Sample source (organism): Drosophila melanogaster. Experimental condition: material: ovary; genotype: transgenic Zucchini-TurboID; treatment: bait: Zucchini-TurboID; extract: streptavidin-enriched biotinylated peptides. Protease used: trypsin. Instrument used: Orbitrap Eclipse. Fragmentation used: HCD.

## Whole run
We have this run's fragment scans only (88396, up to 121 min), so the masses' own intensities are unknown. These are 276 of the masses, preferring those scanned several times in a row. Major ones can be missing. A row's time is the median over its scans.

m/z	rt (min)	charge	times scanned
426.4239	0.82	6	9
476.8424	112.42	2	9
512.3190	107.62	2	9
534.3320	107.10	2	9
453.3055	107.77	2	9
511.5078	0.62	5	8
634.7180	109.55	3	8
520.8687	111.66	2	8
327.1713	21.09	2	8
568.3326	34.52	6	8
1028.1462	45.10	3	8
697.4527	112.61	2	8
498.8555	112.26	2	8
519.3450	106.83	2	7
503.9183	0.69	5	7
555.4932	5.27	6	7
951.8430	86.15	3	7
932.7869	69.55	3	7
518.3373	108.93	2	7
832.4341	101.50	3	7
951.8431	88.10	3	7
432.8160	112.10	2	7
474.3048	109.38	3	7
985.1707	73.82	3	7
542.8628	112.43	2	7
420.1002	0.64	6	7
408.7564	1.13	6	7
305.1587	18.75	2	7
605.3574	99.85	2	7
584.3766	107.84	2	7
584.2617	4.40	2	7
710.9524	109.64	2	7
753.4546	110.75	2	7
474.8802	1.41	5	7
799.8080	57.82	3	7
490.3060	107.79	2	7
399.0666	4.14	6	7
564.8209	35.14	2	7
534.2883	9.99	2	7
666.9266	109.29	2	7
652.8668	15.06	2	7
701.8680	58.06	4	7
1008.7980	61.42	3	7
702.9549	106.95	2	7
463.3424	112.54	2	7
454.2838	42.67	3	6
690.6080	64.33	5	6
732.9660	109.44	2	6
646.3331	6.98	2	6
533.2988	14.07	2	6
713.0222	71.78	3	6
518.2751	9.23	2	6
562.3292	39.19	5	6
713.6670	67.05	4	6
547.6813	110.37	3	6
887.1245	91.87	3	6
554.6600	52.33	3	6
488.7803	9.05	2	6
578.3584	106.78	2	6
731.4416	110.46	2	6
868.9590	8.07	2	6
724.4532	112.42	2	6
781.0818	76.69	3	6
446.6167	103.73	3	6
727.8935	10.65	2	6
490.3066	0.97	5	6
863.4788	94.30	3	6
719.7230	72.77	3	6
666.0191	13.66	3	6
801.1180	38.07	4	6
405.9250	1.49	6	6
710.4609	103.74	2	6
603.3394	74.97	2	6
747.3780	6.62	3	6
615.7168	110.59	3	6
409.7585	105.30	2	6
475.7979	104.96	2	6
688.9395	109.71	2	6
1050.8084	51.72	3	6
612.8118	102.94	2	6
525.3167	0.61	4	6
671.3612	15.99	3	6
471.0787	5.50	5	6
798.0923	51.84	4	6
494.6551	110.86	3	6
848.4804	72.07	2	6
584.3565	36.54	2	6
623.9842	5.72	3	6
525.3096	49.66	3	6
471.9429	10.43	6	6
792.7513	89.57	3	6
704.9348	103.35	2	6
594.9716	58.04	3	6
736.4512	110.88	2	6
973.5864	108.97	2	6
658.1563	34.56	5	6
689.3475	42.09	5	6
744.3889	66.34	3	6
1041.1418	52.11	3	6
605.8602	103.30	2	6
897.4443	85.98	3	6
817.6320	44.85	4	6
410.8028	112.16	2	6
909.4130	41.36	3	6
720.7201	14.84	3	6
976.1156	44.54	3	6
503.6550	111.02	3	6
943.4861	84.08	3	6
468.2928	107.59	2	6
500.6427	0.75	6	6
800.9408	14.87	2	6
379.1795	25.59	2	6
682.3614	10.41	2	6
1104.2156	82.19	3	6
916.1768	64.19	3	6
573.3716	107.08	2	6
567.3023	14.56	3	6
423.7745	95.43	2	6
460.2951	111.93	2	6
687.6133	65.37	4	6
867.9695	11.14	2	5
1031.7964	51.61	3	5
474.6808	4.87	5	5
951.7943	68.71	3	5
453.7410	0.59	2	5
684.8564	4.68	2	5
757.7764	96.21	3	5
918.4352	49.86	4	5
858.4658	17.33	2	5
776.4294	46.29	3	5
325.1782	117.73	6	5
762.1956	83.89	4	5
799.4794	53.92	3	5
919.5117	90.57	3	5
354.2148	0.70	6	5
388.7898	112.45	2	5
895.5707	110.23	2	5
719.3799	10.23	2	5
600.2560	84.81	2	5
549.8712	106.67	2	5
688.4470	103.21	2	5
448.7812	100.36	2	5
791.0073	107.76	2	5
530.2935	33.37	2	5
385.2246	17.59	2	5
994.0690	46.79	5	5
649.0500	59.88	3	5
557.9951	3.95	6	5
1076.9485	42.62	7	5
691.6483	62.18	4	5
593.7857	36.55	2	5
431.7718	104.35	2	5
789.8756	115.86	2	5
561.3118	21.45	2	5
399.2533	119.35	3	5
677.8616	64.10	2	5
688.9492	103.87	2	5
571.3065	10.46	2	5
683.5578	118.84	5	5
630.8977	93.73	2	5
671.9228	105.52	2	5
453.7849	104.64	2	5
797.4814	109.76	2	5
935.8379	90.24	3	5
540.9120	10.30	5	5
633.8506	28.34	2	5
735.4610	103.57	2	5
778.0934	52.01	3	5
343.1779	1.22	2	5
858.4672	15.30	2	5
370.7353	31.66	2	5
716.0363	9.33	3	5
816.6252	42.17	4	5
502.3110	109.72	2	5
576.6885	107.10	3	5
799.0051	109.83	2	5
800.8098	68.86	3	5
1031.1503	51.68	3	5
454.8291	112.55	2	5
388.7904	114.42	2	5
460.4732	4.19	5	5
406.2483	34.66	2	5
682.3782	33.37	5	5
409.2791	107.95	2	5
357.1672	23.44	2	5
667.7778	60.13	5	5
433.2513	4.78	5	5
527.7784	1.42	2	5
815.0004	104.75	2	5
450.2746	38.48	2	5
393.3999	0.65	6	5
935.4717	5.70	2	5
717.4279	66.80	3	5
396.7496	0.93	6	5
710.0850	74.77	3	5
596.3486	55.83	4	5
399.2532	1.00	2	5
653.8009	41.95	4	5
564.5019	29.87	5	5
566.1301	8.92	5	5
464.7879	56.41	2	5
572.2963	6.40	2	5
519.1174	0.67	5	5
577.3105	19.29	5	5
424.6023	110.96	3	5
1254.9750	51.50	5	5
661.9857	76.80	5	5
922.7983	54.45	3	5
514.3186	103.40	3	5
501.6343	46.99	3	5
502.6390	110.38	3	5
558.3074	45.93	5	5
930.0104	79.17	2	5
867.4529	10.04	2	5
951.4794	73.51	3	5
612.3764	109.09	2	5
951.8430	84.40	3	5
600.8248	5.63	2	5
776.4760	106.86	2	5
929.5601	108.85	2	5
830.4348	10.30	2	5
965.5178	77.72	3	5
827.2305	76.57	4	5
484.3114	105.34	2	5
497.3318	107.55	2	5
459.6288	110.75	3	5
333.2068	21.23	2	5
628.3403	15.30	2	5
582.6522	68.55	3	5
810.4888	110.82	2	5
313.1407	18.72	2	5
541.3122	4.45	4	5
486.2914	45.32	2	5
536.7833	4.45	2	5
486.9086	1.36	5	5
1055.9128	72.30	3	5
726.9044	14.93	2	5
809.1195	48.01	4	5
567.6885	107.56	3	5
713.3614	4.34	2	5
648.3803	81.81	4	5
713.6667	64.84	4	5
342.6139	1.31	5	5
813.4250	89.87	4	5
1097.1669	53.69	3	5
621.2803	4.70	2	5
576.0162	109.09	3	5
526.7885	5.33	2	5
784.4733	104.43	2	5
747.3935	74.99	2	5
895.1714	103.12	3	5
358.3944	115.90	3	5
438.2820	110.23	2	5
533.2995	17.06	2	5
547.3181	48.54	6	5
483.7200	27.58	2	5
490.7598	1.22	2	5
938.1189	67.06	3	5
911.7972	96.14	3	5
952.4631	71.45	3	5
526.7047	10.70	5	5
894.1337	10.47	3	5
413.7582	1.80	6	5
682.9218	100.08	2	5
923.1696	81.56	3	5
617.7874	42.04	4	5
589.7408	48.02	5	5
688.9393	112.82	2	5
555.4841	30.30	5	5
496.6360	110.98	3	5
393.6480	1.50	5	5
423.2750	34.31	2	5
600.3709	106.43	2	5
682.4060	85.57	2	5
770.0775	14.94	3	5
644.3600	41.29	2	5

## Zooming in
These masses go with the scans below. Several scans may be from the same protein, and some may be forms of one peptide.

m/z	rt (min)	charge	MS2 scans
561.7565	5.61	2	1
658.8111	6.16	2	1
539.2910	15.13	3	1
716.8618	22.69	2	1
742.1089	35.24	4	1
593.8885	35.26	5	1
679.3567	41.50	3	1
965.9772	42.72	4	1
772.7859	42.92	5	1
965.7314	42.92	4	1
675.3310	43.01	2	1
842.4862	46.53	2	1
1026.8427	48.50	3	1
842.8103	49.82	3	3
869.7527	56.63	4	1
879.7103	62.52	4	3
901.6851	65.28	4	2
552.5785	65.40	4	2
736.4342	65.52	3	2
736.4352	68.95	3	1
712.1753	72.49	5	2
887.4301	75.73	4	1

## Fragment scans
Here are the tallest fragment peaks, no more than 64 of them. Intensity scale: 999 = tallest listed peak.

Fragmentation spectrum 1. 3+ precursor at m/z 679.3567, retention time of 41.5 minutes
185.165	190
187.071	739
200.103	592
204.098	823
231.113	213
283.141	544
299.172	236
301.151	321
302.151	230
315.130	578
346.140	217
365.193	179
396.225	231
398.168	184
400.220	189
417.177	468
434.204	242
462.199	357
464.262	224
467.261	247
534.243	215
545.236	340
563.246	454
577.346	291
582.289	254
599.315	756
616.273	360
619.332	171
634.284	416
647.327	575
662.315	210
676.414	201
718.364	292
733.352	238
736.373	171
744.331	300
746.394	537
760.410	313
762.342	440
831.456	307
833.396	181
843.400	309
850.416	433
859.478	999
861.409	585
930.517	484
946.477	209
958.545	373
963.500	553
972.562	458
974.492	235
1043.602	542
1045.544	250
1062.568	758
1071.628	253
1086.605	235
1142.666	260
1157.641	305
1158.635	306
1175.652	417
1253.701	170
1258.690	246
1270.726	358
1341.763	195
Ion assignments:
187.071 y2-NH3
200.103 b3
204.098 y2
283.141 PGQ internal
299.172 y3-H2O
301.151 TAQ internal
315.130 b4
365.193 LNH internal
396.225 PGQI internal
400.220 TAQV internal
434.204 a5
462.199 b5
464.262 VLNH internal
467.261 PGQIA internal
545.236 b6-H2O
563.246 b6
582.289 y6-NH3
599.315 y6
616.273 b7-H2O
634.284 b7
736.373 y7
744.331 b8-H2O
762.342 b8
833.396 y8-NH3
843.400 b9-H2O
850.416 y8
861.409 b9
946.477 y9-NH3
963.500 y9
974.492 b10
1045.544 y10-NH3
1062.568 y10
1158.635 y11-NH3
1175.652 y11
First choice: GAADFTAQVIVLNHPGQIAN - 99%
From: Elongation factor 1-alpha 1 (eEF1alpha1, P08736) (or a close relative)

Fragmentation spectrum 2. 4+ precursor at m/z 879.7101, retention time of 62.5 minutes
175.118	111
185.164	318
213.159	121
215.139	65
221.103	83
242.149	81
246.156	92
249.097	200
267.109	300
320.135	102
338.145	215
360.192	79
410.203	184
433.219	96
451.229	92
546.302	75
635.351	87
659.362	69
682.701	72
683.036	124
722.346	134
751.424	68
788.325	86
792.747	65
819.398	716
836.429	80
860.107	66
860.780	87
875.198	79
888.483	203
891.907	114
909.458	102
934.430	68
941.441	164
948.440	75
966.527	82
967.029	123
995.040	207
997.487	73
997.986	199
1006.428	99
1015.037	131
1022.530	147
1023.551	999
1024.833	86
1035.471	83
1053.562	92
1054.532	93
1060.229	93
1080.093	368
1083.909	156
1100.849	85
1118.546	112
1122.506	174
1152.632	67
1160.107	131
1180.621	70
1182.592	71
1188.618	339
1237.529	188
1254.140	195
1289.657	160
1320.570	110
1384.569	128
Ion assignments:
175.118 y1
185.164 IV-CO internal
213.159 IV internal
215.139 TL internal
242.149 QL internal
246.156 y2
249.097 b2-H2O
267.109 b2
320.135 b3-H2O
338.145 b3
410.203 y7(2+)
433.219 b4-H2O
451.229 b4
546.302 b5-H2O
635.351 b6
722.346 y6
819.398 y7
875.198 precursor-H2O(4+)
891.907 y16(2+)
941.441 y17(2+)
948.440 y8
1022.530 y28(3+)
1035.471 y9
1053.562 b10
1060.229 y29(3+)
1083.909 y30(3+)
1118.546 y20(2+)
1122.506 y10
1152.632 b11
1182.592 y21(2+)
1237.529 y11
1320.570 y12-CH4SO
1384.569 y12
First choice: EHALLAFTLGVKQLIVGVNKM[Oxidation]DSSEPPYSEAR - 99%
From: Elongation factor 1-alpha 1 (eEF1alpha1, P08736)

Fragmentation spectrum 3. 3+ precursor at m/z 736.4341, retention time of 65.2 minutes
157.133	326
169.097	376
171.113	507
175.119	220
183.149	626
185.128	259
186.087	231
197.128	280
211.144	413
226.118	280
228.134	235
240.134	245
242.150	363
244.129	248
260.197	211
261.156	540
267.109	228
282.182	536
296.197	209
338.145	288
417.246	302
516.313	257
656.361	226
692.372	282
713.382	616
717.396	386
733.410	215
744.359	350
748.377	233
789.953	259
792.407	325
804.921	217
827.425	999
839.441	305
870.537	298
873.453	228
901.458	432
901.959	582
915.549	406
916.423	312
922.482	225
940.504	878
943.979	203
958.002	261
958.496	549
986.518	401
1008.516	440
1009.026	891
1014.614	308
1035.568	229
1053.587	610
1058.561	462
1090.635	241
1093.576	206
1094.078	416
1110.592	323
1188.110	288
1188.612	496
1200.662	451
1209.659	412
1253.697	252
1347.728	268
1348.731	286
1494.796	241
Ion assignments: none made
First choice: unknown

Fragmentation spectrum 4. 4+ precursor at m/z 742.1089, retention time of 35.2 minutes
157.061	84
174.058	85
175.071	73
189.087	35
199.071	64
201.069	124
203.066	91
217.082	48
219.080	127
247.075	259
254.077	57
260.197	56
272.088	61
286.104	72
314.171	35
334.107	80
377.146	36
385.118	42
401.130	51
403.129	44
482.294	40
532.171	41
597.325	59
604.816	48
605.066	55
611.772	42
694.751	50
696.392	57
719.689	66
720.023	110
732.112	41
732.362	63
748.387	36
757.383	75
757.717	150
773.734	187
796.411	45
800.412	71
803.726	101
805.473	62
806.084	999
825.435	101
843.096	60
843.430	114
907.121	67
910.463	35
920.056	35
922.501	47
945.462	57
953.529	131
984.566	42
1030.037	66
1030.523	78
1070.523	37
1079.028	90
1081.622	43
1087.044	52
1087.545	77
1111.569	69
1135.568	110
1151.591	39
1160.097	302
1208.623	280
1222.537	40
Ion assignments:
157.061 SS-H2O internal
175.071 SS internal
189.087 SE-CO internal
199.071 SE-H2O internal
203.066 DS internal
217.082 SE internal
219.080 a2
247.075 b2
260.197 y2
334.107 b3
403.129 b4-H2O
532.171 b5-H2O
597.325 y5
696.392 y6
773.734 y19(3+)
806.084 y20(3+)
825.435 y7
907.121 y23(3+)
945.462 y24(3+)
953.529 y8
1030.037 y17(2+)
1081.622 y9
1111.569 y18(2+)
1151.591 y19-NH3(2+)
1160.097 y19(2+)
1208.623 y20(2+)
First choice: MDSSEPPYSEARYEEIKKEVSSYIK - 99%
From: Elongation factor 1-alpha 1 (eEF1alpha1, P08736)

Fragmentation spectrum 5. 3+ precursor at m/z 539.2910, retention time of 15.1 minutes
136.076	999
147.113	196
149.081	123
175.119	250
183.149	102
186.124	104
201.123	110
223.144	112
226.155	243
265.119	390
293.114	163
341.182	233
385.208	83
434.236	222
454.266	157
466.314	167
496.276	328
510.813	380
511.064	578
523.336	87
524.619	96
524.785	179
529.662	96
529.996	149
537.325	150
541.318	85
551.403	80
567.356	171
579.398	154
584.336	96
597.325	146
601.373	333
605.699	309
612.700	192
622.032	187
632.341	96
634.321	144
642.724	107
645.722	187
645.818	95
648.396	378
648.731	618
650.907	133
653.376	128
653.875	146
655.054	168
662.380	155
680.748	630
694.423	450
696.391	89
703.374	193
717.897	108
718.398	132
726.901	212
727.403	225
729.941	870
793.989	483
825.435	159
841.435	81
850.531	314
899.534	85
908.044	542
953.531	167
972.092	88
Against scan 4, this peptide measures about 1349.56 Da lighter. Recurring here: that scan's y5, y6, y7 and y8.
Ion assignments:
136.076 imm(Y)
147.113 y1
265.119 a2
293.114 b2
541.318 y9(2+)
597.325 y5
653.376 y11-H2O(2+)
653.875 y11-H2O(2+) M+1
662.380 y11(2+)
696.391 y6
717.897 y12-H2O(2+)
718.398 y12-H2O(2+) M+1
726.901 y12(2+)
727.403 y12(2+) M+1
825.435 y7
953.531 y8
First choice: YEEIKKEVSSYIK - 99%
From: Elongation factor 1-alpha 1 (eEF1alpha1, P08736) (or a close relative)

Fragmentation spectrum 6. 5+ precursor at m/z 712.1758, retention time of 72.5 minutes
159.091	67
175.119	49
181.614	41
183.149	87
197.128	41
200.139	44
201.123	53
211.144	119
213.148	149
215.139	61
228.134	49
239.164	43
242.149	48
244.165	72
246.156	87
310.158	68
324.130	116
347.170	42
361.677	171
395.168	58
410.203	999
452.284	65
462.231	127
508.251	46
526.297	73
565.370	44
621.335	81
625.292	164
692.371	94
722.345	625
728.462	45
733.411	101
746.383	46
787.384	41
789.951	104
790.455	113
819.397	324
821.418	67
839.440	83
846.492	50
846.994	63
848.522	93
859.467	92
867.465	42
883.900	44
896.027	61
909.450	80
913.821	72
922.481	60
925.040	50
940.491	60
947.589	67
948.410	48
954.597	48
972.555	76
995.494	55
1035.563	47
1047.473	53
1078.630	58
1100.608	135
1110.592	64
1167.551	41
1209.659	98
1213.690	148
Compared with scan 2, the neutral mass is about 41.03 Da heavier. Shared peaks include that scan's y1, y2, y6, y7 and y7(2+).
Ion assignments:
175.119 y1
197.128 TL-H2O internal
215.139 TL internal
242.149 QL internal
246.156 y2
324.130 b2
361.677 y6(2+)
395.168 b3
410.203 y7(2+)
462.231 y4
508.251 b4
621.335 b5
625.292 y5
692.371 b6
722.345 y6
733.411 b13(2+)
789.951 b14(2+)
790.455 b14(2+) M+1
819.397 y7
839.440 b7
846.492 b15(2+)
846.994 b15(2+) M+1
883.900 y16(2+)
896.027 b16(2+)
922.481 b8-H2O
940.491 b8
1035.563 b9-H2O
1110.592 b10
1209.659 b11
First choice: [Carbamidomethyl]-EHALLAFTLGVKQLIVGVNKMDSSEPPYSEAR - 50% or EH[Carbamidomethyl]ALLAFTLGVKQLIVGVNKMDSSEPPYSEAR - 20%
The doubt is over which residue is modified.
From: Elongation factor 1-alpha 1 (eEF1alpha1, P08736), if the peptide is right

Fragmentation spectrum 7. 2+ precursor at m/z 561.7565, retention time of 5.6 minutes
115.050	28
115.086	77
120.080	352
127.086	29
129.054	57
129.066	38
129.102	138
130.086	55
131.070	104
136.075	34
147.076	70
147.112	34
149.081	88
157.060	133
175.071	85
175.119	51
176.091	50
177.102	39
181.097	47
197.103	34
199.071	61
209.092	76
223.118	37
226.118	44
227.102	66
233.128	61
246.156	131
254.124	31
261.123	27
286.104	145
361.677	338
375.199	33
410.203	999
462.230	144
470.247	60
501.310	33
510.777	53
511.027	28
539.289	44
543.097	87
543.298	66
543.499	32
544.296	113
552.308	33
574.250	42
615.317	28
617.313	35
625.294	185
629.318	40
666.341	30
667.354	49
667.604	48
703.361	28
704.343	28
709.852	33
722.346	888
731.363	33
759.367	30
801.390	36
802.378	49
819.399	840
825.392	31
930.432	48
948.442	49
Relative to scan 2, the neutral mass is about 2393.31 Da lighter. The peaks in common include that scan's y1, y2, y6, y7, y7(2+) and y8.
Ion assignments:
136.075 imm(Y)
147.076 a2
157.060 b2-H2O
175.071 b2
175.119 y1
209.092 EP-H2O internal
227.102 EP internal
233.128 PY-CO internal
246.156 y2
261.123 PY internal
286.104 b3-H2O
361.677 y6(2+)
375.199 y3
410.203 y7(2+)
462.230 y4
574.250 PPYSE internal
625.294 y5
704.343 y6-H2O
722.346 y6
801.390 y7-H2O
802.378 y7-NH3
819.399 y7
930.432 y8-H2O
948.442 y8
First choice: SSEPPYSEAR - 99%
From: Elongation factor 1-alpha 1 (eEF1alpha1, P08736)

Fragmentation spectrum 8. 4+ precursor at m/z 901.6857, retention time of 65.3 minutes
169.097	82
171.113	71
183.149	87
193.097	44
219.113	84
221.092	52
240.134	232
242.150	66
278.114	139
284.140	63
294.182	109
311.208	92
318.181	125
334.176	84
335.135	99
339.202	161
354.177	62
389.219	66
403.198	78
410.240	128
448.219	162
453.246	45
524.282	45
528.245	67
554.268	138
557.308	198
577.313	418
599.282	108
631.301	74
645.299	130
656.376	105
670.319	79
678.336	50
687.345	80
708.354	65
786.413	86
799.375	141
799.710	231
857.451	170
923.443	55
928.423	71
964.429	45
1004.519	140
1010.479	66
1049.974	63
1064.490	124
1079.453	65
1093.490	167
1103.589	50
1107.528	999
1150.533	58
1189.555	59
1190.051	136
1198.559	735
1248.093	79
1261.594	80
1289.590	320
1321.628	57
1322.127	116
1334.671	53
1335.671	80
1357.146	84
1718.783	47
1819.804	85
Ion assignments: none made
First choice: no confident match

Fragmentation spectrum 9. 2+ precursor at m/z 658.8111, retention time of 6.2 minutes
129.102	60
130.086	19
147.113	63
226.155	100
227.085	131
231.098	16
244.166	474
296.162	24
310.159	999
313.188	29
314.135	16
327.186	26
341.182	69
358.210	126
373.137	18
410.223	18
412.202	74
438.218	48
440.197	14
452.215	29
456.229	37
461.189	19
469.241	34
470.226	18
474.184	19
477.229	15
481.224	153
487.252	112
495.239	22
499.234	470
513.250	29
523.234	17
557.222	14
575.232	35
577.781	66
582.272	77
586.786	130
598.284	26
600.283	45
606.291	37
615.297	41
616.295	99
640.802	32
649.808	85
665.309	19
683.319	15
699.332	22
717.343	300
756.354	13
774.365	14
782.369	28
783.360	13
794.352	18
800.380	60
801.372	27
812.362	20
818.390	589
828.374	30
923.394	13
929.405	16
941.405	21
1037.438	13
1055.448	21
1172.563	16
Ion assignments:
129.102 y1-H2O
130.086 y1-NH3
147.113 y1
226.155 y2-H2O
231.098 TE internal
244.166 y2
341.182 y3-NH3
358.210 y3
373.137 EEN internal
412.202 GK[Biotin] internal
438.218 K[Biotin]T-H2O internal
456.229 K[Biotin]T internal
461.189 TTEE internal
469.241 y4-H2O
470.226 y4-NH3
474.184 TEEN internal
481.224 b3-H2O
487.252 y4
495.239 GK[Biotin]T-H2O internal
499.234 b3
513.250 GK[Biotin]T internal
577.781 y8-H2O(2+)
582.272 b4-H2O
586.786 y8(2+)
598.284 y5-H2O
600.283 b4
606.291 y9-H2O(2+)
615.297 y9(2+)
616.295 y5
649.808 precursor-H2O(2+)
683.319 b5-H2O
699.332 y6-H2O
717.343 y6
800.380 y7-H2O
801.372 y7-NH3
812.362 b6-H2O
818.390 y7
941.405 b7-H2O
1055.448 b8-H2O
1172.563 y8
First choice: SGK[Biotin]TTEENPK - 90%
From: Elongation factor 1-alpha 1 (eEF1alpha1, P08736)

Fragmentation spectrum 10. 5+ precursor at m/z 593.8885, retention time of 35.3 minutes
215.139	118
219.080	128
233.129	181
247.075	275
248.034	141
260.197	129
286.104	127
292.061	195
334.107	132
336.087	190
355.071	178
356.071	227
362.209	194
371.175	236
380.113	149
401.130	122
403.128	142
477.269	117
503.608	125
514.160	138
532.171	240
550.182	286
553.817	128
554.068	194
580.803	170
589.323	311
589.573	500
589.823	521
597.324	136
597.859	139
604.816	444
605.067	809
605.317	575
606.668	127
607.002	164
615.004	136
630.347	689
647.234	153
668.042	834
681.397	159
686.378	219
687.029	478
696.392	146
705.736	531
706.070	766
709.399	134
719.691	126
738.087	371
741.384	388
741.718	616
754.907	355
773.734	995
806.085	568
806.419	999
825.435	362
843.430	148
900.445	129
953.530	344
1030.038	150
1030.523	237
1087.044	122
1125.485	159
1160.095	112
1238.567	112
The same neutral mass as scan 4, at another charge and at about the same time. Recurring here: that scan's y5, y6, y7, y8, y17(2+), y19(2+), y19(3+) and y20(3+).
Ion assignments:
219.080 a2
247.075 b2
260.197 y2
334.107 b3
403.128 b4-H2O
477.269 y8(2+)
532.171 b5-H2O
550.182 b5
597.324 y5
597.859 y10(2+)
615.004 y15(3+)
647.234 b6
687.029 y17(3+)
696.392 y6
741.384 y18(3+)
741.718 y18(3+) M+1
773.734 y19(3+)
806.085 y20(3+)
806.419 y20(3+) M+1
825.435 y7
953.530 y8
1030.038 y17(2+)
1160.095 y19(2+)
First choice: MDSSEPPYSEARYEEIKKEVSSYIK - 99%
From: Elongation factor 1-alpha 1 (eEF1alpha1, P08736)

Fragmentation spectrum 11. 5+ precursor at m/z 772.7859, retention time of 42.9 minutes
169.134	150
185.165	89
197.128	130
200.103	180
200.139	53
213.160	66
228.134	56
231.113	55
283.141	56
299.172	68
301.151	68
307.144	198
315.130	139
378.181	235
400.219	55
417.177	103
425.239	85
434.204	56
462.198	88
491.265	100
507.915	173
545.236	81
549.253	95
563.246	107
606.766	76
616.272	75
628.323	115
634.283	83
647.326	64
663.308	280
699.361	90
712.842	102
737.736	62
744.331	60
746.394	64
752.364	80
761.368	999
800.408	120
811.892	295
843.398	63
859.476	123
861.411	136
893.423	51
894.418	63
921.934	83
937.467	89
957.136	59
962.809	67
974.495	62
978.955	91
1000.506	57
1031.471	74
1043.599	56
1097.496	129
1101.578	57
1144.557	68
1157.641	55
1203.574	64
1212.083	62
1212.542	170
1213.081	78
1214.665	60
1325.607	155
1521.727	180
Against scan 1, this peptide measures about 1823.84 Da heavier. Shared peaks include scan 1's b3, b4, b5, b6, b7, b9 and b10.
Ion assignments:
169.134 PV-CO internal
185.165 VI-CO internal
197.128 PV internal
200.103 b3
200.139 QV-CO internal
213.160 VI internal
228.134 QV internal
283.141 PGQ internal
299.172 AQV internal
301.151 TAQ internal
307.144 y2
315.130 b4
378.181 y3
400.219 TAQV internal
425.239 PVLD internal
434.204 a5
462.198 b5
491.265 y4
507.915 y13(3+)
545.236 b6-H2O
549.253 y9(2+)
563.246 b6
606.766 y10(2+)
616.272 b7-H2O
628.323 y5
634.283 b7
663.308 y11(2+)
699.361 y6
712.842 y12(2+)
744.331 b8-H2O
752.364 y13-H2O(2+)
761.368 y13(2+)
800.408 y7
811.892 y14(2+)
843.398 b9-H2O
861.411 b9
893.423 y15(2+)
921.934 y16(2+)
937.467 y8
962.809 y26(3+)
974.495 b10
978.955 y17(2+)
1000.506 y27(3+)
1097.496 y9
1203.574 y22-NH3(2+)
1212.083 y22(2+)
1325.607 y11
1521.727 y13
First choice: GAADFTAQVIVLNHPGQIANGYTPVLDC[Carbamidomethyl]HTAHIAC[Carbamidomethyl]K - 99%
From: Elongation factor 1-alpha 1 (eEF1alpha1, P08736) (or a close relative)

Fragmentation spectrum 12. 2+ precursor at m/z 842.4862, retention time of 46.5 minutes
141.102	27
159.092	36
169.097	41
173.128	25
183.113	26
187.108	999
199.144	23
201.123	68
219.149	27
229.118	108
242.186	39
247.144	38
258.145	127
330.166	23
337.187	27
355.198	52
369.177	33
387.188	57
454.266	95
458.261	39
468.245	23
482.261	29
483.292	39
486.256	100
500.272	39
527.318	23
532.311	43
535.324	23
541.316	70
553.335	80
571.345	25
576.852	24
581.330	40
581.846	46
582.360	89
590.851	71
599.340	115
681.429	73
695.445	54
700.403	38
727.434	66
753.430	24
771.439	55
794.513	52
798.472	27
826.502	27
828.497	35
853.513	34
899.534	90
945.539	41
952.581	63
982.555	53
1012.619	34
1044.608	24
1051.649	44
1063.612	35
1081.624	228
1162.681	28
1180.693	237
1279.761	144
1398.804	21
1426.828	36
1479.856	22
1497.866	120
Ion assignments:
169.097 y2-H2O
187.108 y2
199.144 VV internal
201.123 a2
219.149 VF-CO internal
229.118 b2
242.186 LK internal
247.144 VF internal
258.145 y3
330.166 b3
355.198 PGTV internal
369.177 b4-H2O
387.188 b4
454.266 PGTVV internal
458.261 a5
468.245 b5-H2O
486.256 b5
532.311 b11-H2O(2+)
541.316 b11(2+)
553.335 PGTVVV internal
571.345 a6
581.330 b6-H2O
581.846 b12-H2O(2+)
590.851 b12(2+)
599.340 b6
727.434 b7
982.555 b10
1063.612 b11-H2O
1081.624 b11
1162.681 b12-H2O
1180.693 b12
1279.761 b13
1426.828 b14
1479.856 b15-H2O
1497.866 b15
First choice: VETGVLKPGTVVVFAPA - 99%
From: Elongation factor 1-alpha 1 (eEF1alpha1, P08736)

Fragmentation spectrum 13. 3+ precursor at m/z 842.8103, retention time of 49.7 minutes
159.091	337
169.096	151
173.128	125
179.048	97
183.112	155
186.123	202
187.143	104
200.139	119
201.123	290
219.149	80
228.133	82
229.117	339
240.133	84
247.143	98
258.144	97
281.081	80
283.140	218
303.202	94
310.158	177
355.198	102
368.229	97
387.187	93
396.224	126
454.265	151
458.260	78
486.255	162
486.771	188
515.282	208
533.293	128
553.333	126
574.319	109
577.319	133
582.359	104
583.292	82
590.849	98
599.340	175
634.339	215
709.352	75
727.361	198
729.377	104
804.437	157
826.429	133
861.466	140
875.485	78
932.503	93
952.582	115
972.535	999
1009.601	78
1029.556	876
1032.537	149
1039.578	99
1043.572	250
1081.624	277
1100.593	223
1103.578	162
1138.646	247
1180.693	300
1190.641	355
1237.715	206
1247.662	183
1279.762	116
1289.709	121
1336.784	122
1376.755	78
Ion assignments:
186.123 y1-H2O
201.123 a2
229.117 b2
240.133 APA internal
258.144 y4-H2O(2+)
283.140 PAN internal
303.202 y2
355.198 PGTV internal
387.187 b4
396.224 PANI internal
454.265 PGTVV internal
458.260 a5
486.255 b5
515.282 y9(2+)
533.293 y4
553.333 PGTVVV internal
590.849 b12(2+)
599.340 b6
634.339 y5
861.466 y7
932.503 y8
1029.556 y9
1039.578 b21-NH3(2+)
1081.624 b11
1100.593 y10
1180.693 b12
1247.662 y11
1279.762 b13
First choice: VETGVLKPGTVVVFAPANITTEVK[Carbamidomethyl] - 45% or VETGVLK[Carbamidomethyl]PGTVVVFAPANITTEVK - 25%
The doubt is over which residue is modified.
From: Elongation factor 1-alpha 1 (eEF1alpha1, P08736), if the peptide is right

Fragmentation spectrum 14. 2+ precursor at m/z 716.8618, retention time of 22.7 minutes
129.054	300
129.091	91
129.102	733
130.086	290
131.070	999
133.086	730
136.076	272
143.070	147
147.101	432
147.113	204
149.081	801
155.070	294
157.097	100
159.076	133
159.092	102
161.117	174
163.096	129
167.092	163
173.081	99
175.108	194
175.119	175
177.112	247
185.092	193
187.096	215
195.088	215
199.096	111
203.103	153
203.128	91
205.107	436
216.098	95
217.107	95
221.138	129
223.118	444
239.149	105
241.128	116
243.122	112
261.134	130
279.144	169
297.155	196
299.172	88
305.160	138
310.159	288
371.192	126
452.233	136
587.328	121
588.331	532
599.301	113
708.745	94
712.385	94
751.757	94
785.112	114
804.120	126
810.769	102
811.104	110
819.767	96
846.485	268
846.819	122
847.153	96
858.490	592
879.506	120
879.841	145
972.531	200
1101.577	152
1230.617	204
Ion assignments:
129.102 y1-H2O
130.086 y1-NH3
147.113 y1
175.108 a2
185.092 b2-H2O
203.103 b2
858.490 y5
972.531 y6
1101.577 y7
1230.617 y8
First choice: TTEENPK[Biotin]FIK - 90%
From: Elongation factor 1-alpha 1 (eEF1alpha1, P08736)

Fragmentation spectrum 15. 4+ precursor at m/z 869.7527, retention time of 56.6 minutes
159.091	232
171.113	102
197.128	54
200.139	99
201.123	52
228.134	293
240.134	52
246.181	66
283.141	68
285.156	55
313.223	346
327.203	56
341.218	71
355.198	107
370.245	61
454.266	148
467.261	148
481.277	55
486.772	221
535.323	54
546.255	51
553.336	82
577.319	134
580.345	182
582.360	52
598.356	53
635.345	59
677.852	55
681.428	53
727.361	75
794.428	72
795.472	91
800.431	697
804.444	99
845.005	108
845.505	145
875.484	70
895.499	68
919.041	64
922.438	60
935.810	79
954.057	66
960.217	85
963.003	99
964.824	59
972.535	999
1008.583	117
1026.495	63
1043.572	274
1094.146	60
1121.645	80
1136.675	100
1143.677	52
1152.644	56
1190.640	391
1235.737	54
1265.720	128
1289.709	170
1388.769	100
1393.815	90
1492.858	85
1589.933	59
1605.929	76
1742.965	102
Ion assignments:
171.113 b2
197.128 VP internal
200.139 a3
201.123 TV internal
228.134 b3
240.134 APA internal
246.181 y2
283.141 PAN internal
285.156 GGIG internal
313.223 a4
341.218 b4
355.198 GTVP internal
454.266 PGTVV internal
481.277 b6-H2O
486.772 y9(2+)
553.336 PGTVVV internal
577.319 y5
580.345 b7-H2O
598.356 b7
804.444 y7
875.484 y8
960.217 y28(3+)
972.535 y9
1043.572 y10
1094.146 b23(2+)
1121.645 y34(3+)
1143.677 b24(2+)
1190.640 y11
1289.709 y12
1388.769 y13
1492.858 b16
1605.929 b17
1742.965 y17
First choice: IGGIGTVPVGRVETGVLKPGTVVVFAPANITTEVK - 99%
From: Elongation factor 1-alpha 1 (eEF1alpha1, P08736)

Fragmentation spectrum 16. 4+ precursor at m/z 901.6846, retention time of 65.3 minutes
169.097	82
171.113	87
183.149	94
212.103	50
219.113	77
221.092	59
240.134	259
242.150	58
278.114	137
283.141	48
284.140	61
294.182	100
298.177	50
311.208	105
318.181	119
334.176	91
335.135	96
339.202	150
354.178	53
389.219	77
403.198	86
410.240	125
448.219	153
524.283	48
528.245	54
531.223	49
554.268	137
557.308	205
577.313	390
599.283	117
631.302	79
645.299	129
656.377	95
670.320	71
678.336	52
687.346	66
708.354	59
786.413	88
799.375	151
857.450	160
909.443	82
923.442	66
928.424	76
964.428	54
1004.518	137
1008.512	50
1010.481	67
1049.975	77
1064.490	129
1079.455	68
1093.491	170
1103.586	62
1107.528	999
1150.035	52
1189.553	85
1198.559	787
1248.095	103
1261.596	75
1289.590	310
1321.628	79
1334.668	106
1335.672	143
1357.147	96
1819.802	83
Ion assignments: none made
First choice: no confident match

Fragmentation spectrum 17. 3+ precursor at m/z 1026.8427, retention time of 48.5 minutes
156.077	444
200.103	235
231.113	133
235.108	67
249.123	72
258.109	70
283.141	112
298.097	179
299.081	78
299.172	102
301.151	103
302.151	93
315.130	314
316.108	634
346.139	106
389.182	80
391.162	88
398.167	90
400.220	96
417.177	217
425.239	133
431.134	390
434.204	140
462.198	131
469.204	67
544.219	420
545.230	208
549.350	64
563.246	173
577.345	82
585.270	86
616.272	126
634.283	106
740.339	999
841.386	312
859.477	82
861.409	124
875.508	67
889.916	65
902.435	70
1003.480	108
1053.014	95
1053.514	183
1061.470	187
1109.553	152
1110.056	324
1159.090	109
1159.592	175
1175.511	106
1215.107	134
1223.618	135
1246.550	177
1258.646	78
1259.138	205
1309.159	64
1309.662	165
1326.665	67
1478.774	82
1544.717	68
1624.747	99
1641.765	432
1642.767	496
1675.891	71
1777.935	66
Compared with scan 11, this peptide measures about 781.39 Da lighter. Recurring here: that scan's b3, b4, b5, b6, b7 and b9. Shifted by that mass: scan 11's y8 to 156.077 (y1 here), y9 to 316.108 (y2 here), y11 to 544.219 (y4 here), y13 to 740.339 (y6 here).
Ion assignments:
156.077 y1
200.103 b3
231.113 FT-H2O internal
249.123 FT internal
258.109 AAD internal
283.141 PGQ internal
298.097 y2-H2O
299.172 AQV internal
301.151 TAQ internal
315.130 b4
316.108 y2
400.220 TAQV internal
425.239 PVLD internal
431.134 y3
434.204 a5
462.198 b5
544.219 y4
545.230 b6-H2O
563.246 b6
585.270 PVLDC[Carbamidomethyl] internal
616.272 b7-H2O
634.283 b7
740.339 y6
841.386 y7
861.409 b9
889.916 y16(2+)
1003.480 y18(2+)
1053.014 y19(2+)
1053.514 y19(2+) M+1
1061.470 y9
1109.553 y20(2+)
1110.056 y20(2+) M+1
1159.090 y21(2+)
1159.592 y21(2+) M+1
1175.511 y10
1246.550 y11
1258.646 y23(2+)
1259.138 b25-H2O(2+)
1309.159 y24(2+)
1309.662 y24(2+) M+1
1544.717 y14
1624.747 y15-NH3
1641.765 y15
1642.767 y15 M+1
First choice: GAADFTAQVIVLNHPGQIANGYTPVLDC[Carbamidomethyl]H - 99%
From: Elongation factor 1-alpha 1 (eEF1alpha1, P08736) (or a close relative)

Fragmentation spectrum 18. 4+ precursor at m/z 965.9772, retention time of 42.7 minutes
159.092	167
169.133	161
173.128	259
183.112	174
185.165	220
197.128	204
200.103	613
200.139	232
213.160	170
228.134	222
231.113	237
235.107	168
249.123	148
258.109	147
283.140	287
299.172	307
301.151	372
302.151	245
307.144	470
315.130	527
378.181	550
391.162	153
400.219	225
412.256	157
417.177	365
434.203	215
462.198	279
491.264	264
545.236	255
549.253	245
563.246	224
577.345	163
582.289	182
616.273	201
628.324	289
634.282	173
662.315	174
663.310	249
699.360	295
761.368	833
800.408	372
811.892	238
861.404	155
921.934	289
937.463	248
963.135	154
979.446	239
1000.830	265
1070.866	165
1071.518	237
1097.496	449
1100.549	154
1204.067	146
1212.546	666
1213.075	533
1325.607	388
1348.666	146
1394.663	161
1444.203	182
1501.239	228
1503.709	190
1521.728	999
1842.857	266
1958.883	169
Relative to scan 11, the neutral mass is about 0.99 Da heavier. Recurring here: that scan's y9, y9(2+), y11, y11(2+), y13, y13(2+), y14(2+) and y16(2+). Moved by the same mass, divided by the ion's charge: scan 11's y17(2+) to 979.446, y26(3+) to 963.135, y27(3+) to 1000.830.
Ion assignments:
169.133 PV-CO internal
185.165 VI-CO internal
197.128 PV internal
200.103 b3
200.139 QV-CO internal
213.160 VI internal
228.134 QV internal
231.113 FT-H2O internal
249.123 FT internal
258.109 AAD internal
283.140 PGQ internal
299.172 AQV internal
301.151 TAQ internal
307.144 y2
315.130 b4
378.181 y3
400.219 TAQV internal
412.256 AQVI internal
434.203 a5
462.198 b5
491.264 y4
545.236 b6-H2O
549.253 y9(2+)
563.246 b6
582.289 PGQIAN[Deamidated] internal
616.273 b7-H2O
628.324 y5
634.282 b7
663.310 y11(2+)
699.360 y6
761.368 y13(2+)
800.408 y7
811.892 y14(2+)
861.404 b9
921.934 y16(2+)
937.463 y8
963.135 y26(3+)
979.446 y17(2+)
1000.830 y27(3+)
1071.518 y19(2+)
1097.496 y9
1204.067 y22-NH3(2+)
1325.607 y11
1394.663 y25(2+)
1444.203 y26(2+)
1503.709 y13-H2O
1521.728 y13
1842.857 y16
First choice: GAADFTAQVIVLNHPGQIAN[Deamidated]GYTPVLDC[Carbamidomethyl]HTAHIAC[Carbamidomethyl]K - 98%
From: Elongation factor 1-alpha 1 (eEF1alpha1, P08736) (or a close relative)

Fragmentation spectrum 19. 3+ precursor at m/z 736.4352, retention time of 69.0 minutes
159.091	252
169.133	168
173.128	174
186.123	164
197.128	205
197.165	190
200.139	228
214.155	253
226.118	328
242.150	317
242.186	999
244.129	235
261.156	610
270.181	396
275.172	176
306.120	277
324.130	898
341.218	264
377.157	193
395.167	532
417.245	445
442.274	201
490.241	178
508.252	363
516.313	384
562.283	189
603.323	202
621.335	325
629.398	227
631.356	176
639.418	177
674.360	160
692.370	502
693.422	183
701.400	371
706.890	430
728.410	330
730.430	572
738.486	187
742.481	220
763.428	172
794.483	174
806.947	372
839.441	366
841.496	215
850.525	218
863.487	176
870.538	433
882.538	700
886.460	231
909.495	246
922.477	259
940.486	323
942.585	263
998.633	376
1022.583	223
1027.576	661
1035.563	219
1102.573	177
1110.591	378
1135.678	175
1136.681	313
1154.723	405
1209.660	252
Ion assignments:
214.155 QL-CO internal
242.150 QL internal
244.129 y2-NH3
261.156 y2
270.181 LGV internal
306.120 b2-H2O
324.130 b2
377.157 b3-H2O
395.167 b3
417.245 y4
490.241 b4-H2O
508.252 b4
516.313 y5
603.323 b5-H2O
621.335 b5
629.398 y6
674.360 b6-H2O
692.370 b6
693.422 y19(3+)
730.430 precursor-H2O(3+)
742.481 y7
839.441 b7
850.525 y16(2+)
870.538 y8
922.477 b8-H2O
940.486 b8
942.585 y18(2+)
998.633 y9
1022.583 b19-NH3(2+)
1035.563 b9-H2O
1110.591 b10
1154.723 y11
1209.660 b11
First choice: EH[Carbamidomethyl]ALLAFTLGVKQLIVGVNK - 50% or [Carbamidomethyl]-EHALLAFTLGVKQLIVGVNK - 20% or E[Carbamidomethyl]HALLAFTLGVKQLIVGVNK - 5%
The doubt is over which residue is modified.
From: Elongation factor 1-alpha 1 (eEF1alpha1, P08736) (or a close relative), if the peptide is right

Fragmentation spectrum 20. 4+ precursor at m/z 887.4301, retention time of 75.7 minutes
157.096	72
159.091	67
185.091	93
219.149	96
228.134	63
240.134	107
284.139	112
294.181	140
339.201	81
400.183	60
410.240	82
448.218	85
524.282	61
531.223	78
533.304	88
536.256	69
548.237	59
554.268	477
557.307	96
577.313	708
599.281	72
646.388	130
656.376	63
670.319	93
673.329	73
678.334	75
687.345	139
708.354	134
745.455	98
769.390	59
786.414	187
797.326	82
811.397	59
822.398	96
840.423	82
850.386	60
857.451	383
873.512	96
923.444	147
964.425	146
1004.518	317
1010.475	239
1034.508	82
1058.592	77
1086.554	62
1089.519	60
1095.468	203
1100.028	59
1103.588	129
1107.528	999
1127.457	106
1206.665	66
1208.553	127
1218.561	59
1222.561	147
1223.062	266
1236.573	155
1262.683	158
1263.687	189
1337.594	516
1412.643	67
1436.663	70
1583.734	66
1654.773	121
Ion assignments:
157.096 PS-CO internal
159.091 imm(W)
185.091 PS internal
240.134 PAA internal
284.139 PW internal
294.181 y2
339.201 PAAV internal
400.183 PSTN internal
410.240 PAAVA internal
448.218 b4
531.223 PSTNM internal
554.268 y9(2+)
557.307 PAAVAF internal
577.313 y4
599.281 b6-NH3
670.319 b7-NH3
678.334 PISGWH internal
687.345 b7
708.354 y5
769.390 b8-NH3
786.414 b8
822.398 y6
840.423 b9-NH3
857.451 b9
923.444 y7
1004.518 b10
1010.475 y8
1086.554 b11-NH3
1089.519 y9-H2O
1103.588 b11
1107.528 y9
1218.561 y10-H2O
1222.561 y21(2+)
1223.062 y21(2+) M+1
1236.573 y10
First choice: IGYNPAAVAFVPISGWHGDNMLEPSTNMPWFK - 90%
From: Elongation factor 1-alpha 1 (eEF1alpha1, P08736)

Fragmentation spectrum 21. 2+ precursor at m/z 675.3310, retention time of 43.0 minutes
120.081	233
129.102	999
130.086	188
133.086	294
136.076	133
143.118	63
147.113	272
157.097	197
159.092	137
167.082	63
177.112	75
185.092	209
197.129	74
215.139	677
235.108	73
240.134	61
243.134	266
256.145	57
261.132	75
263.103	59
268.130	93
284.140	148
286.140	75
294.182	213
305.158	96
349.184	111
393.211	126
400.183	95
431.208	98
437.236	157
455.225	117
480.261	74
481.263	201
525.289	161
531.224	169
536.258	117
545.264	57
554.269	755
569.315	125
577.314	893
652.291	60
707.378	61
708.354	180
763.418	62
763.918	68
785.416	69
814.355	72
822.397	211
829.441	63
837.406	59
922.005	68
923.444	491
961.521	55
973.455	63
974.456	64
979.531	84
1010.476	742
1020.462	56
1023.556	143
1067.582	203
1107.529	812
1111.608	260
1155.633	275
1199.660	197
Relative to scan 20, this peptide measures about 2197.04 Da lighter. Shared peaks include scan 20's y2, y4, y5, y6, y7, y8, y9 and y9(2+).
Ion assignments:
120.081 imm(F)
129.102 y1-H2O
130.086 y1-NH3
147.113 y1
157.097 PS-CO internal
159.092 imm(W)
167.082 PS-H2O internal
185.092 PS internal
215.139 a2
243.134 b2
256.145 PW-CO internal
268.130 PST-H2O internal
284.140 PW internal
286.140 PST internal
294.182 y2
400.183 PSTN internal
431.208 PWF internal
480.261 y3
531.224 PSTNM internal
545.264 y9-H2O(2+)
554.269 y9(2+)
577.314 y4
708.354 y5
822.397 y6
923.444 y7
1010.476 y8
1107.529 y9
First choice: LEPSTNMPWFK - 99%
From: Elongation factor 1-alpha 1 (eEF1alpha1, P08736)

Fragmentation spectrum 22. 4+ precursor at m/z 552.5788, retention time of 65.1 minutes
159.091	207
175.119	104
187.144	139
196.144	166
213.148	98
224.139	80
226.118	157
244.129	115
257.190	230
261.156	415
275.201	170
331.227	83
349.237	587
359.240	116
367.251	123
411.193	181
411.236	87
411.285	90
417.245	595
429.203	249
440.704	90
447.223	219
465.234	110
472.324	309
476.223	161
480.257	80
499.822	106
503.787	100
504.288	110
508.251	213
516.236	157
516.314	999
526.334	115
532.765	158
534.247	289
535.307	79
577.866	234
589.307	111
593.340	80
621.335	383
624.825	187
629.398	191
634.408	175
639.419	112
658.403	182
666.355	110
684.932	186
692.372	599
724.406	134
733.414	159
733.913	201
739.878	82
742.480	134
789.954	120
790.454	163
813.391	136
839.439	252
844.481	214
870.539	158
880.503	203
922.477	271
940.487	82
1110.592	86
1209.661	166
Ion assignments:
244.129 y2-NH3
261.156 y2
417.245 y4
480.257 a4
499.822 y9(2+)
508.251 b4
516.314 y5
577.866 y11(2+)
593.340 a5
621.335 b5
629.398 y6
634.408 y12(2+)
684.932 y13(2+)
692.372 b6
724.406 b13-H2O(2+)
733.414 b13(2+)
733.913 b13(2+) M+1
742.480 y7
789.954 b14(2+)
790.454 b14(2+) M+1
839.439 b7
870.539 y8
922.477 b8-H2O
940.487 b8
1110.592 b10
1209.661 b11
First choice: [Carbamidomethyl]-EHALLAFTLGVKQLIVGVNK - 35% or EH[Carbamidomethyl]ALLAFTLGVKQLIVGVNK - 30%
The doubt is over which residue is modified.
From: Elongation factor 1-alpha 1 (eEF1alpha1, P08736) (or a close relative), if the peptide is right

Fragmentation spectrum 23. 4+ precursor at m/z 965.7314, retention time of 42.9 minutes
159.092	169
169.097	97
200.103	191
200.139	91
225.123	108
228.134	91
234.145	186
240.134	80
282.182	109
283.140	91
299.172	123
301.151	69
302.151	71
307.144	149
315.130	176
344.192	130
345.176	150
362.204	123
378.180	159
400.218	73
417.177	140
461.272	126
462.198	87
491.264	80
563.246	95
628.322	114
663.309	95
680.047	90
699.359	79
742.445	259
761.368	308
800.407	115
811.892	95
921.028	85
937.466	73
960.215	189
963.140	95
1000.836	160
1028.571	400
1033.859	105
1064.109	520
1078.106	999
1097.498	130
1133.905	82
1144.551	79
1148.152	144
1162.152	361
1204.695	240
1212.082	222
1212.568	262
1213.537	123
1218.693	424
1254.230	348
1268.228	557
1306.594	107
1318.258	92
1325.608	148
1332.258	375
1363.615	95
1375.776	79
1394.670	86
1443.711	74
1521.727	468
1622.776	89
The same neutral mass as scan 11, at another charge and at about the same time. Shared peaks include that scan's y8, y9, y11, y11(2+), y13, y13(2+), y14(2+) and y22(2+).
Ion assignments:
200.103 b3
283.140 PGQ internal
299.172 AQV internal
301.151 TAQ internal
307.144 y2
315.130 b4
378.180 y3
400.218 TAQV internal
462.198 b5
491.264 y4
563.246 b6
628.322 y5
663.309 y11(2+)
699.359 y6
761.368 y13(2+)
800.407 y7
811.892 y14(2+)
937.466 y8
1097.498 y9
1212.082 y22(2+)
1325.608 y11
1443.711 y26(2+)
1521.727 y13
1622.776 y14
First choice: GAADFTAQVIVLNHPGQIANGYTPVLDC[Carbamidomethyl]HTAHIAC[Carbamidomethyl]K - 90%
From: Elongation factor 1-alpha 1 (eEF1alpha1, P08736) (or a close relative)

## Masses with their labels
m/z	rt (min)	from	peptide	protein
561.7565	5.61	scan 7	SSEPPYSEAR	eEF1alpha1
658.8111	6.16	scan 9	SGK[Biotin]TTEENPK	eEF1alpha1
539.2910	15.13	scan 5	YEEIKKEVSSYIK	eEF1alpha1 (or a close relative)
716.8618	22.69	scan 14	TTEENPK[Biotin]FIK	eEF1alpha1
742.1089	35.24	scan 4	MDSSEPPYSEARYEEIKKEVSSYIK	eEF1alpha1
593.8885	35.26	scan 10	MDSSEPPYSEARYEEIKKEVSSYIK	eEF1alpha1
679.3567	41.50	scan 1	GAADFTAQVIVLNHPGQIAN	eEF1alpha1 (or a close relative)
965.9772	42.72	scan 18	GAADFTAQVIVLNHPGQIAN[Deamidated]GYTPVLDC[Carbamidomethyl]HTAHIAC[Carbamidomethyl]K	eEF1alpha1 (or a close relative)
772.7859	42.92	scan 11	GAADFTAQVIVLNHPGQIANGYTPVLDC[Carbamidomethyl]HTAHIAC[Carbamidomethyl]K	eEF1alpha1 (or a close relative)
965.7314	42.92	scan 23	GAADFTAQVIVLNHPGQIANGYTPVLDC[Carbamidomethyl]HTAHIAC[Carbamidomethyl]K	eEF1alpha1 (or a close relative)
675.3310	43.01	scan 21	LEPSTNMPWFK	eEF1alpha1
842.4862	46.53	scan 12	VETGVLKPGTVVVFAPA	eEF1alpha1
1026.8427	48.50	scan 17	GAADFTAQVIVLNHPGQIANGYTPVLDC[Carbamidomethyl]H	eEF1alpha1 (or a close relative)
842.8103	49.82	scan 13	VETGVLKPGTVVVFAPANITTEVK[Carbamidomethyl] (only a guess)	eEF1alpha1, if the peptide is right
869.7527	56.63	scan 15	IGGIGTVPVGRVETGVLKPGTVVVFAPANITTEVK	eEF1alpha1
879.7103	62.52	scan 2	EHALLAFTLGVKQLIVGVNKM[Oxidation]DSSEPPYSEAR	eEF1alpha1
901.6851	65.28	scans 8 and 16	unknown	-
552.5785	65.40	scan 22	[Carbamidomethyl]-EHALLAFTLGVKQLIVGVNK (only a guess)	eEF1alpha1 (or a close relative), if the peptide is right
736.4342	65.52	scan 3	unknown	-
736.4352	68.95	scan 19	EH[Carbamidomethyl]ALLAFTLGVKQLIVGVNK (only a guess)	eEF1alpha1 (or a close relative), if the peptide is right
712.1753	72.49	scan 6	[Carbamidomethyl]-EHALLAFTLGVKQLIVGVNKMDSSEPPYSEAR (uncertain)	eEF1alpha1, if the peptide is right
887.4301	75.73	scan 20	IGYNPAAVAFVPISGWHGDNMLEPSTNMPWFK	eEF1alpha1

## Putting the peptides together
- Scans 1, 2, 4, 5, 7, 9, 10, 11, 12, 14, 15, 17, 18, 20, 21 and 23: 13 peptides of Elongation factor 1-alpha 1 (eEF1alpha1, P08736). These scans cover residues 135-179, 181-212, 256-290, 336-371 and 383-395 of its 463 residues. 4 of the peptides could also come from a close relative. Scans 6, 13, 19 and 22 may belong here too.